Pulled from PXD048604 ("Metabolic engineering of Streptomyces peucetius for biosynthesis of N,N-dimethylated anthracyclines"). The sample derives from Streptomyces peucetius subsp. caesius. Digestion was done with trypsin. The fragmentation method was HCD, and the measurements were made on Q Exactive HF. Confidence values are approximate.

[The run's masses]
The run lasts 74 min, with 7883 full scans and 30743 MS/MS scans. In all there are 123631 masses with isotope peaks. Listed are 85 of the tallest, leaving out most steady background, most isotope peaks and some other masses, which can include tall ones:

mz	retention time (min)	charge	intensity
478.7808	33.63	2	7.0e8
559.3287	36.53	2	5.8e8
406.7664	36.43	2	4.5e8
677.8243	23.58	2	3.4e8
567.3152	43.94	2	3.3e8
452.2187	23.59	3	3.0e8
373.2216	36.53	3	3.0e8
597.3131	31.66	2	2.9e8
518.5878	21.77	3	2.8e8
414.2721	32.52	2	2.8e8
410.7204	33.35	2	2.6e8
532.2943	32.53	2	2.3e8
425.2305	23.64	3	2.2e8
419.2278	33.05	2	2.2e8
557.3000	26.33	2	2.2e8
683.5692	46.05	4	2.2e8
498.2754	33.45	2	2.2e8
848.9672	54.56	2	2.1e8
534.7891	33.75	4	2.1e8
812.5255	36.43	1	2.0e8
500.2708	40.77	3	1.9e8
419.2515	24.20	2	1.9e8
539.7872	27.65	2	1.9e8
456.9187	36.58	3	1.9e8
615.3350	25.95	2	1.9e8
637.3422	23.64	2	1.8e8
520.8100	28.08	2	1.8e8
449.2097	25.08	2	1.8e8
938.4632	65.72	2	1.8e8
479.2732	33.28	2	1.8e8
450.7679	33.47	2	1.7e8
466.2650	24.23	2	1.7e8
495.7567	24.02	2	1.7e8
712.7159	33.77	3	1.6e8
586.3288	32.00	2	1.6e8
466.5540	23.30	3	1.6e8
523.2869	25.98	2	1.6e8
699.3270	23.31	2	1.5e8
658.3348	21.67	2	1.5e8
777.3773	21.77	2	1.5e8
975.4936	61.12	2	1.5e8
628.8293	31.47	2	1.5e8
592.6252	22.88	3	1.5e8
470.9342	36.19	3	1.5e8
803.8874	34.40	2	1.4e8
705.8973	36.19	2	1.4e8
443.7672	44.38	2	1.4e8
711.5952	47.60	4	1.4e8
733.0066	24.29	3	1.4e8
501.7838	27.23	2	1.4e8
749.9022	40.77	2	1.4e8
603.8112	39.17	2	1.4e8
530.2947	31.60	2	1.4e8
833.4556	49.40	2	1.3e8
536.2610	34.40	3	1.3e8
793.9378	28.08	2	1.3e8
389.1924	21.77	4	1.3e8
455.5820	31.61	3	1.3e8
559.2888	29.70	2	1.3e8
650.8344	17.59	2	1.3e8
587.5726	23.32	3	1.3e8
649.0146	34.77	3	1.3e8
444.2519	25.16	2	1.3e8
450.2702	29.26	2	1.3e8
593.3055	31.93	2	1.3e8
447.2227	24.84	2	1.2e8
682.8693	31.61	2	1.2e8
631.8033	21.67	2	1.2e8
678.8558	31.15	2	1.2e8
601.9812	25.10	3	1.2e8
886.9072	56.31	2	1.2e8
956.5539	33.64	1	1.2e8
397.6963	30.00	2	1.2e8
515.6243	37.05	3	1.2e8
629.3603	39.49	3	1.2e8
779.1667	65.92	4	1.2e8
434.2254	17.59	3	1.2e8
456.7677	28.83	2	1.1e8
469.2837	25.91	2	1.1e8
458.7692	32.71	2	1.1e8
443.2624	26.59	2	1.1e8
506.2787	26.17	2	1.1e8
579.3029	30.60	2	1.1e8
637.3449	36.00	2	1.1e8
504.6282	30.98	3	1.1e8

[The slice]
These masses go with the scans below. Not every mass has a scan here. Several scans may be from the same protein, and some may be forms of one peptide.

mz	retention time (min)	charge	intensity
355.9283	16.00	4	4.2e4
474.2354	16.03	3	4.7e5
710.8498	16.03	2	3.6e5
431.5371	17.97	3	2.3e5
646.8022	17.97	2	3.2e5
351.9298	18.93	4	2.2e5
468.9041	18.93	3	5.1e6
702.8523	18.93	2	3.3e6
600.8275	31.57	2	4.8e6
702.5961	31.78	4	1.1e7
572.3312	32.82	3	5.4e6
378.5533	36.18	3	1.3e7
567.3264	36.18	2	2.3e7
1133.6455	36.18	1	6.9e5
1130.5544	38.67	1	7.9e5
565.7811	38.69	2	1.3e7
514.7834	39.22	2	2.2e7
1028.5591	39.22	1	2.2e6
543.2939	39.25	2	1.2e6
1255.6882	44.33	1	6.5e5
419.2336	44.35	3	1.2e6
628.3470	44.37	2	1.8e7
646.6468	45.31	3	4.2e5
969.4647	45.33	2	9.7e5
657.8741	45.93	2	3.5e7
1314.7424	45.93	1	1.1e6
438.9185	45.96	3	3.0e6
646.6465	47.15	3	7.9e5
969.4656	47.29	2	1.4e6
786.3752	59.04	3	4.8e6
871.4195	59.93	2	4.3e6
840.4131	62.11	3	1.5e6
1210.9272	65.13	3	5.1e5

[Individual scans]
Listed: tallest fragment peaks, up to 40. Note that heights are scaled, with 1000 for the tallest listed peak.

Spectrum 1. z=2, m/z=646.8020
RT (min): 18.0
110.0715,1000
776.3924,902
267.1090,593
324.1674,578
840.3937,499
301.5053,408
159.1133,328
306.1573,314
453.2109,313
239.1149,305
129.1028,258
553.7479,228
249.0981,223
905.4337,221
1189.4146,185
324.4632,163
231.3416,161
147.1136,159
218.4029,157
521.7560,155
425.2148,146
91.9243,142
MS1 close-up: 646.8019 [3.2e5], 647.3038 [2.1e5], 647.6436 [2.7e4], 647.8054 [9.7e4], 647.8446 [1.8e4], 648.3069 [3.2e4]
Assignments:
110.07 → H immonium
129.10 → y1-H2O
147.11 → y1
159.11 → a2
239.11 → int(HE-CO)
249.10 → int(HE-H2O)
267.11 → int(HE)
306.16 → b3-H2O
324.17 → b3
425.21 → a4
453.21 → b4
521.76 → y9-CH4SO++
553.75 → y9++
776.39 → y7-CH4SO
840.39 → y7
905.43 → y8-CH4SO
Sequence: SVHEPM[+15.9949]QTGYK
Assignment confidence: 90%
Protein: ATP synthase subunit alpha (atpA, A0ABY6IC07)

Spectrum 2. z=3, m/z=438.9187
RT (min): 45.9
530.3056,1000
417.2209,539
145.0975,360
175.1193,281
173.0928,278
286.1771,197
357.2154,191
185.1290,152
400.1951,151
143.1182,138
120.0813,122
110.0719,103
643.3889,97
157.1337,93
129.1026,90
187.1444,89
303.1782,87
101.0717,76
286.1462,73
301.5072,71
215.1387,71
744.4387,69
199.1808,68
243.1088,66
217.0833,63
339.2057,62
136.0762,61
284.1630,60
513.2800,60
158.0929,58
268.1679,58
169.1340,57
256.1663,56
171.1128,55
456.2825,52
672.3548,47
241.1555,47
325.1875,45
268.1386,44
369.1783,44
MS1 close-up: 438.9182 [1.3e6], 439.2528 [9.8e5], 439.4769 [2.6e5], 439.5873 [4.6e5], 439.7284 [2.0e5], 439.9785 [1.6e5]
Assignments:
101.07 → Q immonium
143.12 → int(AV-CO)
145.10 → a2
157.13 → int(AL-CO)
158.09 → y1-NH3
171.11 → int(AV)
173.09 → b2
175.12 → y1
185.13 → int(AL)
187.14 → int(TI-CO)
215.14 → int(TI)
217.08 → int(DT)
243.11 → int(NQ)
256.17 → int(ALA)
268.17 → b3-H2O
286.18 → b3
303.18 → y2
339.21 → b4-H2O
357.22 → b4
400.20 → y3-NH3
417.22 → y3
456.28 → b5
513.28 → y4-NH3
530.31 → y4
643.39 → y5
672.35 → b7
744.44 → y6
Sequence: TALAVDTIINQR
Assignment confidence: 99%
Protein: ATP synthase subunit alpha (atpA, A0ABY6IC07)

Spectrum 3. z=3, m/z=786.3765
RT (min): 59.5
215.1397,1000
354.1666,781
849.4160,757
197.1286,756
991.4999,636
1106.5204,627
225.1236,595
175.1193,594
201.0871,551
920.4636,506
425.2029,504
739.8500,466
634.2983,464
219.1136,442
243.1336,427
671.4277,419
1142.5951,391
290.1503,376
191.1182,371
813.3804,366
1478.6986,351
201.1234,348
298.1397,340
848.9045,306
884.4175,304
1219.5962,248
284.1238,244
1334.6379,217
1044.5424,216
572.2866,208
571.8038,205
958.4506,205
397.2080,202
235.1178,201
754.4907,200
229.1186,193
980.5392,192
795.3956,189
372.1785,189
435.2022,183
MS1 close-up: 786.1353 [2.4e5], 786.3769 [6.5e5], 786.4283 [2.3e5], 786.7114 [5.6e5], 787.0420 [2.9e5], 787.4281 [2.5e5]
Assignments:
175.12 → y1
191.12 → int(AF-CO)
201.09 → int(EA)
201.12 → int(DL-CO)
215.14 → a2
219.11 → int(AF)
225.12 → b2-H2O
229.12 → int(DL)
243.13 → b2
290.15 → int(AFA)
354.17 → b3-H2O
372.18 → b3
425.20 → b4-H2O
435.20 → y3
634.30 → y5
739.85 → y14++
813.38 → y15++
848.90 → y16++
849.42 → y7
884.42 → y17++
920.46 → y8
991.50 → y9
1106.52 → y10
1219.60 → y11
1334.64 → y12
1478.70 → y14
Sequence: ELEAFAAFGSDLDAASKAQMER
Assignment confidence: 99%
Protein: ATP synthase subunit alpha (atpA, A0ABY6IC07)

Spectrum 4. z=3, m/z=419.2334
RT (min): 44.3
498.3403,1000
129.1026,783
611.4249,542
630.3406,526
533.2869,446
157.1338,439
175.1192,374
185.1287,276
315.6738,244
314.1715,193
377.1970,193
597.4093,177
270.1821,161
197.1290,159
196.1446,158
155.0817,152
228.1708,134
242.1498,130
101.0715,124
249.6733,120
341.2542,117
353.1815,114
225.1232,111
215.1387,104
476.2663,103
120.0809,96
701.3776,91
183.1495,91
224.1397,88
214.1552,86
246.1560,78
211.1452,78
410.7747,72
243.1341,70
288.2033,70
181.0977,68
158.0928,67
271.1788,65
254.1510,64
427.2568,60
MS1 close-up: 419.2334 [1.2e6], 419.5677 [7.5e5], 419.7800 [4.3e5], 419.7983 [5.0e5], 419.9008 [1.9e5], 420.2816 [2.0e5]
Assignments:
101.07 → Q immonium
157.13 → a2
158.09 → y1-NH3
175.12 → y1
185.13 → b2
246.16 → y2
254.15 → int(PGV)
314.17 → b3
315.67 → y6++
377.20 → y3
427.26 → b4
476.27 → y4
533.29 → y5
630.34 → y6
701.38 → y7
Sequence: ALELQAPGVMAR
Assignment confidence: 99%
Protein: ATP synthase subunit alpha (atpA, A0ABY6IC07)

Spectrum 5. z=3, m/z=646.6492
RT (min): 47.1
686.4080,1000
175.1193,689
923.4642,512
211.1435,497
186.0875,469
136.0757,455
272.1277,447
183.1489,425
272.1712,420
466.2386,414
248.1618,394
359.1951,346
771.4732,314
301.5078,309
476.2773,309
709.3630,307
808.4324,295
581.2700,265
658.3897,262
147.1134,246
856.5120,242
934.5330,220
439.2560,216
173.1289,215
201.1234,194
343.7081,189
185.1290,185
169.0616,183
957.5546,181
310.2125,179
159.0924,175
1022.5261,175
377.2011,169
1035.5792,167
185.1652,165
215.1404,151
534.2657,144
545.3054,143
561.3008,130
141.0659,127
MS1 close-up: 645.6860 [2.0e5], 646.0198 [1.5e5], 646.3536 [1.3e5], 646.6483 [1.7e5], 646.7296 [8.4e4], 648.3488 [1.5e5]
Assignments:
147.11 → y1
173.13 → a2
186.09 → int(GAG)
201.12 → b2
248.16 → y2
310.21 → int(PIV)
343.71 → y6++
359.20 → y3-H2O
377.20 → y3
439.26 → int(PIVE)
476.28 → y4
686.41 → y6
856.51 → y8
957.55 → y9
Sequence: LSDDMGAGSM[+15.9949]TGLPIVETK
Assignment confidence: 50%
Not ruled out: LSDDM[+15.9949]GAGSMTGLPIVETK [40%]
The fragments leave the site open.
Protein: ATP synthase subunit alpha (atpA, A0ABY6IC07)

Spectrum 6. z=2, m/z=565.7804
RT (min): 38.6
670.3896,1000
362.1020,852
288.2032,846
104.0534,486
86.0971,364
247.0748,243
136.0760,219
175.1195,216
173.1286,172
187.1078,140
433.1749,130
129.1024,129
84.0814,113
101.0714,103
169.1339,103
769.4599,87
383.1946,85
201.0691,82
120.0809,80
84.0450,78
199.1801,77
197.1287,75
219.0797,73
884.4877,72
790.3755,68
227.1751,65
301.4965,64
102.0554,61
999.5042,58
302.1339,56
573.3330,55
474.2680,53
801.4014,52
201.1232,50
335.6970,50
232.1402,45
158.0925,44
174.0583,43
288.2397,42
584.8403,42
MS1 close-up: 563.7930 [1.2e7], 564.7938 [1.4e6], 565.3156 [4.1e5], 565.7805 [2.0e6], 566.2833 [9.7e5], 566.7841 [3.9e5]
Assignments:
86.10 → L/I immonium
104.05 → M immonium
158.09 → y1-NH3
169.13 → int(VP-CO)
175.12 → y1
197.13 → int(VP)
219.08 → a2
247.07 → b2
288.20 → y2
335.70 → y6++
362.10 → b3
383.19 → int(PVAD)
474.27 → y4
573.33 → y5
670.39 → y6
769.46 → y7
884.49 → y8
999.50 → y9
Sequence: MDDVPVADIR
Assignment confidence: 99%
Protein: ATP synthase subunit alpha (atpA, A0ABY6IC07)

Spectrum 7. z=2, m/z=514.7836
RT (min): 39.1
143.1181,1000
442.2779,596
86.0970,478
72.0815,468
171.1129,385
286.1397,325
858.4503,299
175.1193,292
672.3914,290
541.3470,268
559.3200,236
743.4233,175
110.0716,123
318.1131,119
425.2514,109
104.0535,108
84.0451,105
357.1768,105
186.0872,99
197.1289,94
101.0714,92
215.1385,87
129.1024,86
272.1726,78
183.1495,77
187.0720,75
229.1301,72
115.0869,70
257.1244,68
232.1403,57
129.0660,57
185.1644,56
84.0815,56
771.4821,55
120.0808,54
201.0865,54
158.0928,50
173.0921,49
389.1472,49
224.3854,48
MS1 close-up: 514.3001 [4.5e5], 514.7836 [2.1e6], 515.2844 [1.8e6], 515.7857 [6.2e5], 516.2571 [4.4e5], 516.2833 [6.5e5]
Assignments:
72.08 → V immonium
86.10 → L/I immonium
104.05 → M immonium
143.12 → a2
158.09 → y1-NH3
171.11 → b2
175.12 → y1
187.07 → int(DA)
197.13 → int(VP)
232.14 → y2
286.14 → b3
318.11 → int(DAM)
357.18 → b4
425.25 → y4-NH3
442.28 → y4
541.35 → y5
672.39 → y6
743.42 → y7
858.45 → y8
Sequence: AVDAMVPIGR
Assignment confidence: 99%
Protein: ATP synthase subunit alpha (atpA, A0ABY6IC07)

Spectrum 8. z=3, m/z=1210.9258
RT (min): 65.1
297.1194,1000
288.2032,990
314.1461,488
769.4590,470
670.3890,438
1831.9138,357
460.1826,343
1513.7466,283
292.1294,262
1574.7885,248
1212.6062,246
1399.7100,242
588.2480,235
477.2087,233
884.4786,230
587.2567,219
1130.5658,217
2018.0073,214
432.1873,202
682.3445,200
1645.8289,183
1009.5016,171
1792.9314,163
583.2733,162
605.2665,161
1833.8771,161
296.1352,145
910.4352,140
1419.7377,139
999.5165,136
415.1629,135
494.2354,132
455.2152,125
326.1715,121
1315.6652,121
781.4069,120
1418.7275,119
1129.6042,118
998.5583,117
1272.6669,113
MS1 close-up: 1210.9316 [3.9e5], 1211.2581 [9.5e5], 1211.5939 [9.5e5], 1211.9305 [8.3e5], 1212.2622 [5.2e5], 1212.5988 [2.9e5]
Compared with scan 6, the neutral mass is about 2500.21 Da heavier. The peaks in common include scan 6's y2, y6, y7, y8 and y9.
Assignments:
288.20 → y2
292.13 → int(QY)
296.14 → b3-H2O
297.12 → b3-NH3
314.15 → b3
326.17 → int(PVE)
455.22 → int(PVEE)
460.18 → b4-NH3
477.21 → b4
583.27 → int(PVEEQ)
587.26 → b5-H2O
588.25 → b5-NH3
605.27 → b5
670.39 → y6
682.34 → int(PVEEQV)
769.46 → y7
884.48 → y8
999.52 → y9
1009.50 → y19++
1130.57 → y10
1315.67 → y12
1399.71 → y26++
1513.75 → y28++
1574.79 → y15
1645.83 → y16
1831.91 → y17
2018.01 → y19
Sequence: QGQYQPMPVEEQVVSVWAGTTGKMDDVPVADIR
Assignment confidence: 90%
Protein: ATP synthase subunit alpha (atpA, A0ABY6IC07)

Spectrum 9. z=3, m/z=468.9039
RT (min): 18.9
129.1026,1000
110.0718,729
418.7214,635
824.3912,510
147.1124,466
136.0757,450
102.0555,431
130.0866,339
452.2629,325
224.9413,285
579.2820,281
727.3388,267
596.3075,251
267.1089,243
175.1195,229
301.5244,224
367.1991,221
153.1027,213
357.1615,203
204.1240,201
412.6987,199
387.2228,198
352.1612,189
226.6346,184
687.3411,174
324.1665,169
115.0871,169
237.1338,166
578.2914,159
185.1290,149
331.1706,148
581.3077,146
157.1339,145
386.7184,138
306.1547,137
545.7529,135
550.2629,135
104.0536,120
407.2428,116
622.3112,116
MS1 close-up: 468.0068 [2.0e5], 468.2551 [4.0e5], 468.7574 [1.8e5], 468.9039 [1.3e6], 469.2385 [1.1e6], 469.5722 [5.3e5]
Assignments:
102.06 → E immonium
104.05 → M immonium
110.07 → H immonium
129.10 → y1-H2O
130.09 → y1-NH3
136.08 → Y immonium
147.11 → y1
226.63 → b4++
237.13 → int(VH)
267.11 → int(HE)
306.15 → int(SVH-H2O)
324.17 → int(SVH)
331.17 → b6-NH3++
357.16 → int(PMQ)
367.20 → y3
412.70 → y7++
452.26 → b4
545.75 → y9++
578.29 → y5-H2O
579.28 → y5-NH3
581.31 → b5
596.31 → y5
727.34 → y6
824.39 → y7
Sequence: KSVHEPMQTGYK
Assignment confidence: 99%
Protein: ATP synthase subunit alpha (atpA, A0ABY6IC07)

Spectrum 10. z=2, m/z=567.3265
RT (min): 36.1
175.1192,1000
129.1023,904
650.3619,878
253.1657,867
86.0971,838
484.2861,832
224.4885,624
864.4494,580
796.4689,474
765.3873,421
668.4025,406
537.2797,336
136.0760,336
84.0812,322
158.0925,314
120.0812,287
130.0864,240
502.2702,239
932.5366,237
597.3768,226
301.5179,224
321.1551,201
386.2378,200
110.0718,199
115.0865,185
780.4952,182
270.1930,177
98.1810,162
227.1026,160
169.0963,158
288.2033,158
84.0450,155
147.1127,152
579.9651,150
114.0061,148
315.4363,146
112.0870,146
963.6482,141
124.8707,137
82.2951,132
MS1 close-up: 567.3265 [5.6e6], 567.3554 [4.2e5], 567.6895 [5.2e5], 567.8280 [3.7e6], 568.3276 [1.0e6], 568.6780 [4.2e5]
Assignments:
84.05 → Q-NH3 immonium
86.10 → L/I immonium
112.09 → R-NH3 immonium
136.08 → Y immonium
158.09 → y1-NH3
175.12 → y1
253.17 → b2-NH3
270.19 → b2
321.16 → y2-NH3
484.29 → b4
502.27 → y8-NH3++
537.28 → y4
597.38 → b5
650.36 → y5
668.40 → b6
765.39 → y6
796.47 → b7
864.45 → y7
Sequence: LRVDLAQYR
Assignment confidence: 99%
Protein: ATP synthase subunit alpha (atpA, A0ABY6IC07)

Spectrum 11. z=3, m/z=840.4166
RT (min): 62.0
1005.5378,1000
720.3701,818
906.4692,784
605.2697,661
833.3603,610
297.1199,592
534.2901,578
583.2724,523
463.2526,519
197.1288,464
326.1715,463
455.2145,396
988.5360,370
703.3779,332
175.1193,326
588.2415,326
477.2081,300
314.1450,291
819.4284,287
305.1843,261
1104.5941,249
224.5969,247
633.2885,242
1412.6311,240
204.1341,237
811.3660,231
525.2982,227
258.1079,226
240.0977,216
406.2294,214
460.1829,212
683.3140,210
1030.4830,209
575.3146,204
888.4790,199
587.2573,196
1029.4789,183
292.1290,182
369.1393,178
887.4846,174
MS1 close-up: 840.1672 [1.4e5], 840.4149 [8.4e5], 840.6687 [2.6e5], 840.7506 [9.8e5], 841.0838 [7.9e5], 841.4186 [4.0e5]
Relative to scan 8, the neutral mass is about 1111.53 Da lighter. The peaks in common include scan 8's b3, b4 and b5. Moved by the same mass: that scan's y12 to 204.13 (y2 here), y15 to 463.25 (y5 here), y16 to 534.29 (y6 here), y17 to 720.37 (y7 here), y19 to 906.47 (y9 here).
Assignments:
197.13 → int(PV)
204.13 → y2
240.10 → int(EQ-H2O)
258.11 → int(EQ)
292.13 → int(QY)
297.12 → b3-NH3
305.18 → y3
314.15 → b3
326.17 → int(PVE)
406.23 → y4
455.21 → int(PVEE)
460.18 → b4-NH3
463.25 → y5
477.21 → b4
534.29 → y6
583.27 → int(PVEEQ)
587.26 → b5-H2O
588.24 → b5-NH3
605.27 → b5
720.37 → y7
819.43 → y8
833.36 → b7
906.47 → y9
1005.54 → y10
1029.48 → b9
1030.48 → b9 13C
1104.59 → y11
Sequence: QGQYQPMPVEEQVVSVWAGTTGK
Assignment confidence: 99%
Protein: ATP synthase subunit alpha (atpA, A0ABY6IC07)

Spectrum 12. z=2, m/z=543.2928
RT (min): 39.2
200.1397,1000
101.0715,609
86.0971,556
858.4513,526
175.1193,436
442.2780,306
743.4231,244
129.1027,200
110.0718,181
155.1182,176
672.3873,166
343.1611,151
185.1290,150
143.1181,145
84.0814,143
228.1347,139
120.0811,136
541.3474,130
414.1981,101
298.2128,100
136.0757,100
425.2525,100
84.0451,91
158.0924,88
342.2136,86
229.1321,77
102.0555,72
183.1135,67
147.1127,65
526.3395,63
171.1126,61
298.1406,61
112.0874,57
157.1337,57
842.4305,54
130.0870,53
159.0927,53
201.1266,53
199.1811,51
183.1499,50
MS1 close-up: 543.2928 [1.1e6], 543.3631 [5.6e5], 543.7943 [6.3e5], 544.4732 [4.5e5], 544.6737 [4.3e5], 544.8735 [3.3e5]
Compared with scan 7, the neutral mass is about 57.02 Da heavier. The peaks in common include scan 7's y1, y4, y5, y6, y7 and y8. Moved by the same mass: that scan's b2 to 228.13, b3 to 343.16, b4 to 414.20.
Assignments:
86.10 → L/I immonium
101.07 → a1
112.09 → R-NH3 immonium
143.12 → int(IG-CO)
158.09 → y1-NH3
171.11 → int(IG)
175.12 → y1
200.14 → a2
228.13 → b2
343.16 → b3
414.20 → b4
425.25 → y4-NH3
442.28 → y4
541.35 → y5
672.39 → y6
743.42 → y7
858.45 → y8
Sequence: [+57.0215]-AVDAMVPIGR
Assignment confidence: 70%
Protein: ATP synthase subunit alpha (atpA, A0ABY6IC07), if the peptide is right

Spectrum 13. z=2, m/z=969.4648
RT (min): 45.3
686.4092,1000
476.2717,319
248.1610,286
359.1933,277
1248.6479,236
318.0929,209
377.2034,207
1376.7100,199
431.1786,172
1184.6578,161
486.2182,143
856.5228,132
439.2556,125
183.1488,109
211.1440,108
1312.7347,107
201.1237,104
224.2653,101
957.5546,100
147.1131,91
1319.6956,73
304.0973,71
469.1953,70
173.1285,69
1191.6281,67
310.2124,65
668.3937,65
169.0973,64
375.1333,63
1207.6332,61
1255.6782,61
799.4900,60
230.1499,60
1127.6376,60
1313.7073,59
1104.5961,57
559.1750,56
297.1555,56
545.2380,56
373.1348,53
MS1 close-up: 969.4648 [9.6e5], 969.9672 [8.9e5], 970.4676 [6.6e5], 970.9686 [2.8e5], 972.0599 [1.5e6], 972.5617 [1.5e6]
Assignments:
147.11 → y1
173.13 → a2
183.15 → int(LP-CO)
201.12 → b2
211.14 → int(LP)
230.15 → y2-H2O
248.16 → y2
304.10 → int(DMG)
310.21 → int(PIV)
318.09 → int(SDD)
359.19 → y3-H2O
375.13 → int(DMGA)
377.20 → y3
431.18 → b4
439.26 → int(PIVE)
476.27 → y4
668.39 → y6-H2O
686.41 → y6
799.49 → y7
856.52 → y8
957.55 → y9
1104.60 → y10
1127.64 → y11-CH4SO
1184.66 → y12-CH4SO
1191.63 → y11
1248.65 → y12
1319.70 → y13
1376.71 → y14
Sequence: LSDDMGAGSM[+15.9949]TGLPIVETK
Assignment confidence: 99%
Protein: ATP synthase subunit alpha (atpA, A0ABY6IC07)

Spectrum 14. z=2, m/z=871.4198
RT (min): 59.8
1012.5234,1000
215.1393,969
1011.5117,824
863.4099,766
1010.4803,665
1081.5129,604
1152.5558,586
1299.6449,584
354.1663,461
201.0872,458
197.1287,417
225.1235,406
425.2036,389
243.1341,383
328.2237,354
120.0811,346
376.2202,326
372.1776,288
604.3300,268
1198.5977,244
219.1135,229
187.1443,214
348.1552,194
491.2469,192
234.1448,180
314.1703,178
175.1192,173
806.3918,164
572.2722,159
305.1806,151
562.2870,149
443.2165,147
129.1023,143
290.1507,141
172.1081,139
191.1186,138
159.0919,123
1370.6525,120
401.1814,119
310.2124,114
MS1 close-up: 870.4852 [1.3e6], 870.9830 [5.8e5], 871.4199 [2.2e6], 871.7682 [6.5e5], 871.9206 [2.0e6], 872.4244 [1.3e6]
Against scan 3, this peptide measures about 615.28 Da lighter. Recurring here: scan 3's b2 and b3. Moved by the same mass: scan 3's y8 to 305.18 (y3 here), y9 to 376.22 (y4 here), y10 to 491.25 (y5 here), y14 to 863.41 (y9 here).
Assignments:
120.08 → F immonium
129.10 → y1-H2O
191.12 → int(AF-CO)
201.09 → int(EA)
215.14 → a2
219.11 → int(AF)
225.12 → b2-H2O
234.14 → y2
243.13 → b2
290.15 → int(AFA)
305.18 → y3
314.17 → int(LEA)
348.16 → int(EAF)
354.17 → b3-H2O
372.18 → b3
376.22 → y4
425.20 → b4-H2O
443.22 → b4
491.25 → y5
572.27 → b5-H2O
604.33 → y6
806.39 → y8
863.41 → y9
1010.48 → y10
1081.51 → y11
1152.56 → y12
1370.65 → y14
Sequence: ELEAFAAFGSDLDAASK
Assignment confidence: 99%
Protein: ATP synthase subunit alpha (atpA, A0ABY6IC07)

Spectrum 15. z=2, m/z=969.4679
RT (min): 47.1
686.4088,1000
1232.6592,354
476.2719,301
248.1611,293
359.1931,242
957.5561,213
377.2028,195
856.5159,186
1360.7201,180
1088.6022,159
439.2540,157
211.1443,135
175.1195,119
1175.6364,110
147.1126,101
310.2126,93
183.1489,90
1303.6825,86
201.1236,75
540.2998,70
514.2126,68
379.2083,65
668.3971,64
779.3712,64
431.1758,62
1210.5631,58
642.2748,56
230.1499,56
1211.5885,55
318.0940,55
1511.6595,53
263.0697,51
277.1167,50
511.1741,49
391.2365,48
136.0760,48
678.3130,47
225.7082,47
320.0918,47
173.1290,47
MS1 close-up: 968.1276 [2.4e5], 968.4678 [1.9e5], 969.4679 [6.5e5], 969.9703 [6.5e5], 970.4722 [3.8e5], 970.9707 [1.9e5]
The same precursor as scan 13, but 2 min later. A modification may sit on another residue here, which would move the fragments between the two sites. The peaks in common include scan 13's b4, y1, y2, y3, y4, y6, y8 and y9.
Assignments:
147.11 → y1
173.13 → a2
183.15 → int(LP-CO)
201.12 → b2
211.14 → int(LP)
230.15 → y2-H2O
248.16 → y2
263.07 → int(DM[+15.9949])
310.21 → int(PIV)
318.09 → int(SDD)
320.09 → int(DM[+15.9949]G)
359.19 → y3-H2O
377.20 → y3
431.18 → b4
439.25 → int(PIVE)
476.27 → y4
514.21 → b5-CH4SO
540.30 → int(PIVET)
642.27 → b7-CH4SO
668.40 → y6-H2O
686.41 → y6
856.52 → y8
957.56 → y9
1088.60 → y10
1175.64 → y11
1232.66 → y12
1303.68 → y13
1360.72 → y14
Sequence: LSDDM[+15.9949]GAGSMTGLPIVETK
Assignment confidence: 99%
Protein: ATP synthase subunit alpha (atpA, A0ABY6IC07)

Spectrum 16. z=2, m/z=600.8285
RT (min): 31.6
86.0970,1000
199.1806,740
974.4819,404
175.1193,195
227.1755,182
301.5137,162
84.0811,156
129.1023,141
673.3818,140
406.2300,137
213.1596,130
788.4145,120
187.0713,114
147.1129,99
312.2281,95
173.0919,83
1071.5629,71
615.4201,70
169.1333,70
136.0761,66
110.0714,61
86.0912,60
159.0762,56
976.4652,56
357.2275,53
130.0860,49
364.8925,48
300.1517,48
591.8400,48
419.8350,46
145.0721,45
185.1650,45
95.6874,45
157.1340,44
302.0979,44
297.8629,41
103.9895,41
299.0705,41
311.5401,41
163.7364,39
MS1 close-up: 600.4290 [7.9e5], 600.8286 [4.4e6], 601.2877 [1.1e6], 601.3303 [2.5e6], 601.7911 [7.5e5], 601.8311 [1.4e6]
Assignments:
84.08 → K-NH3 immonium
86.10 → L/I immonium
129.10 → y1-H2O
130.09 → y1-NH3
147.11 → y1
159.08 → int(GE-CO)
173.09 → int(TA)
187.07 → int(GE)
199.18 → a2
227.18 → b2
302.10 → int(GED)
406.23 → y4
673.38 → y7
788.41 → y8
974.48 → y10
Sequence: LLGEDAPVSTAK
Assignment confidence: 90%
Protein: ATP synthase subunit alpha (atpA, A0ABY6IC07)

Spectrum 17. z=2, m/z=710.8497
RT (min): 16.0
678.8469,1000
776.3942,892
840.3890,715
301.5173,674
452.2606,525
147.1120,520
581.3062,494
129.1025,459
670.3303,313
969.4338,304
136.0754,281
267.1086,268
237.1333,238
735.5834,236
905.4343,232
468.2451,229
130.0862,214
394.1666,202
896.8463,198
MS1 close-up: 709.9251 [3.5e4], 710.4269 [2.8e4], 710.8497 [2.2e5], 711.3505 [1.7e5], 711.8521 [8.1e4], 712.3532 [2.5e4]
Relative to scan 9, the neutral mass is about 15.99 Da heavier. Shared peaks include scan 9's b4, b5 and y1. Shifted by that mass: that scan's y7 to 840.39.
Assignments:
129.10 → y1-H2O
130.09 → y1-NH3
136.08 → Y immonium
147.11 → y1
237.13 → int(VH)
267.11 → int(HE)
452.26 → b4
468.25 → y4
581.31 → b5
678.85 → prec-CH4SO++
776.39 → y7-CH4SO
840.39 → y7
905.43 → y8-CH4SO
969.43 → y8
Sequence: KSVHEPM[+15.9949]QTGYK
Assignment confidence: 90%
Protein: ATP synthase subunit alpha (atpA, A0ABY6IC07)

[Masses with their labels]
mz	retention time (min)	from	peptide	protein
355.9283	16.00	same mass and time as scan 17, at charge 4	KSVHEPM[+15.9949]QTGYK	atpA
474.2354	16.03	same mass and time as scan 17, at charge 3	KSVHEPM[+15.9949]QTGYK	atpA
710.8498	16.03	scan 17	KSVHEPM[+15.9949]QTGYK	atpA
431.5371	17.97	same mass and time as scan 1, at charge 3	SVHEPM[+15.9949]QTGYK	atpA
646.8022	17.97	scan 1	SVHEPM[+15.9949]QTGYK	atpA
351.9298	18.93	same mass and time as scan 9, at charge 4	KSVHEPMQTGYK	atpA
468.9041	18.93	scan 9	KSVHEPMQTGYK	atpA
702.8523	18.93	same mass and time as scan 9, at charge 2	KSVHEPMQTGYK	atpA
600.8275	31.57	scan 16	LLGEDAPVSTAK	atpA
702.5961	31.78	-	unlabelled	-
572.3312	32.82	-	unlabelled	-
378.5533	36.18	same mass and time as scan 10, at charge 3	LRVDLAQYR	atpA
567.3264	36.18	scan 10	LRVDLAQYR	atpA
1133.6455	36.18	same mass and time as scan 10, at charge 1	LRVDLAQYR	atpA
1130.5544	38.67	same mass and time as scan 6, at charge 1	MDDVPVADIR	atpA
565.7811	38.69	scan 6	MDDVPVADIR	atpA
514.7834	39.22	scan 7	AVDAMVPIGR	atpA
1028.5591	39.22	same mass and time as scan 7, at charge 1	AVDAMVPIGR	atpA
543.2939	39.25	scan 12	[+57.0215]-AVDAMVPIGR (uncertain)	atpA, if the peptide is right
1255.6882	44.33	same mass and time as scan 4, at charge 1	ALELQAPGVMAR	atpA
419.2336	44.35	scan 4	ALELQAPGVMAR	atpA
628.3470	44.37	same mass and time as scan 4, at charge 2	ALELQAPGVMAR	atpA
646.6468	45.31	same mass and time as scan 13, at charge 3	LSDDMGAGSM[+15.9949]TGLPIVETK	atpA
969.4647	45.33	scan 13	LSDDMGAGSM[+15.9949]TGLPIVETK	atpA
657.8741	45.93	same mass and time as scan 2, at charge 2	TALAVDTIINQR	atpA
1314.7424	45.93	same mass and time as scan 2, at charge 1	TALAVDTIINQR	atpA
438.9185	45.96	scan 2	TALAVDTIINQR	atpA
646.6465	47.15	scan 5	LSDDMGAGSM[+15.9949]TGLPIVETK (site uncertain)	atpA
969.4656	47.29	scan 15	LSDDM[+15.9949]GAGSMTGLPIVETK	atpA
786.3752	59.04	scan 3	ELEAFAAFGSDLDAASKAQMER	atpA
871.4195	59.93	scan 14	ELEAFAAFGSDLDAASK	atpA
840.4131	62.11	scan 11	QGQYQPMPVEEQVVSVWAGTTGK	atpA
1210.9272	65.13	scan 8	QGQYQPMPVEEQVVSVWAGTTGKMDDVPVADIR	atpA

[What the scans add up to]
- Scans 1, 2, 3, 4, 5, 6, 7, 8, 9, 10, 11, 13, 14, 15, 16 and 17: 13 peptides of ATP synthase subunit alpha (atpA, A0ABY6IC07). These scans cover residues 132-165, 180-191, 316-334, 394-424, 434-466 and 519-530 of its 530 residues. Scan 12 may belong here too.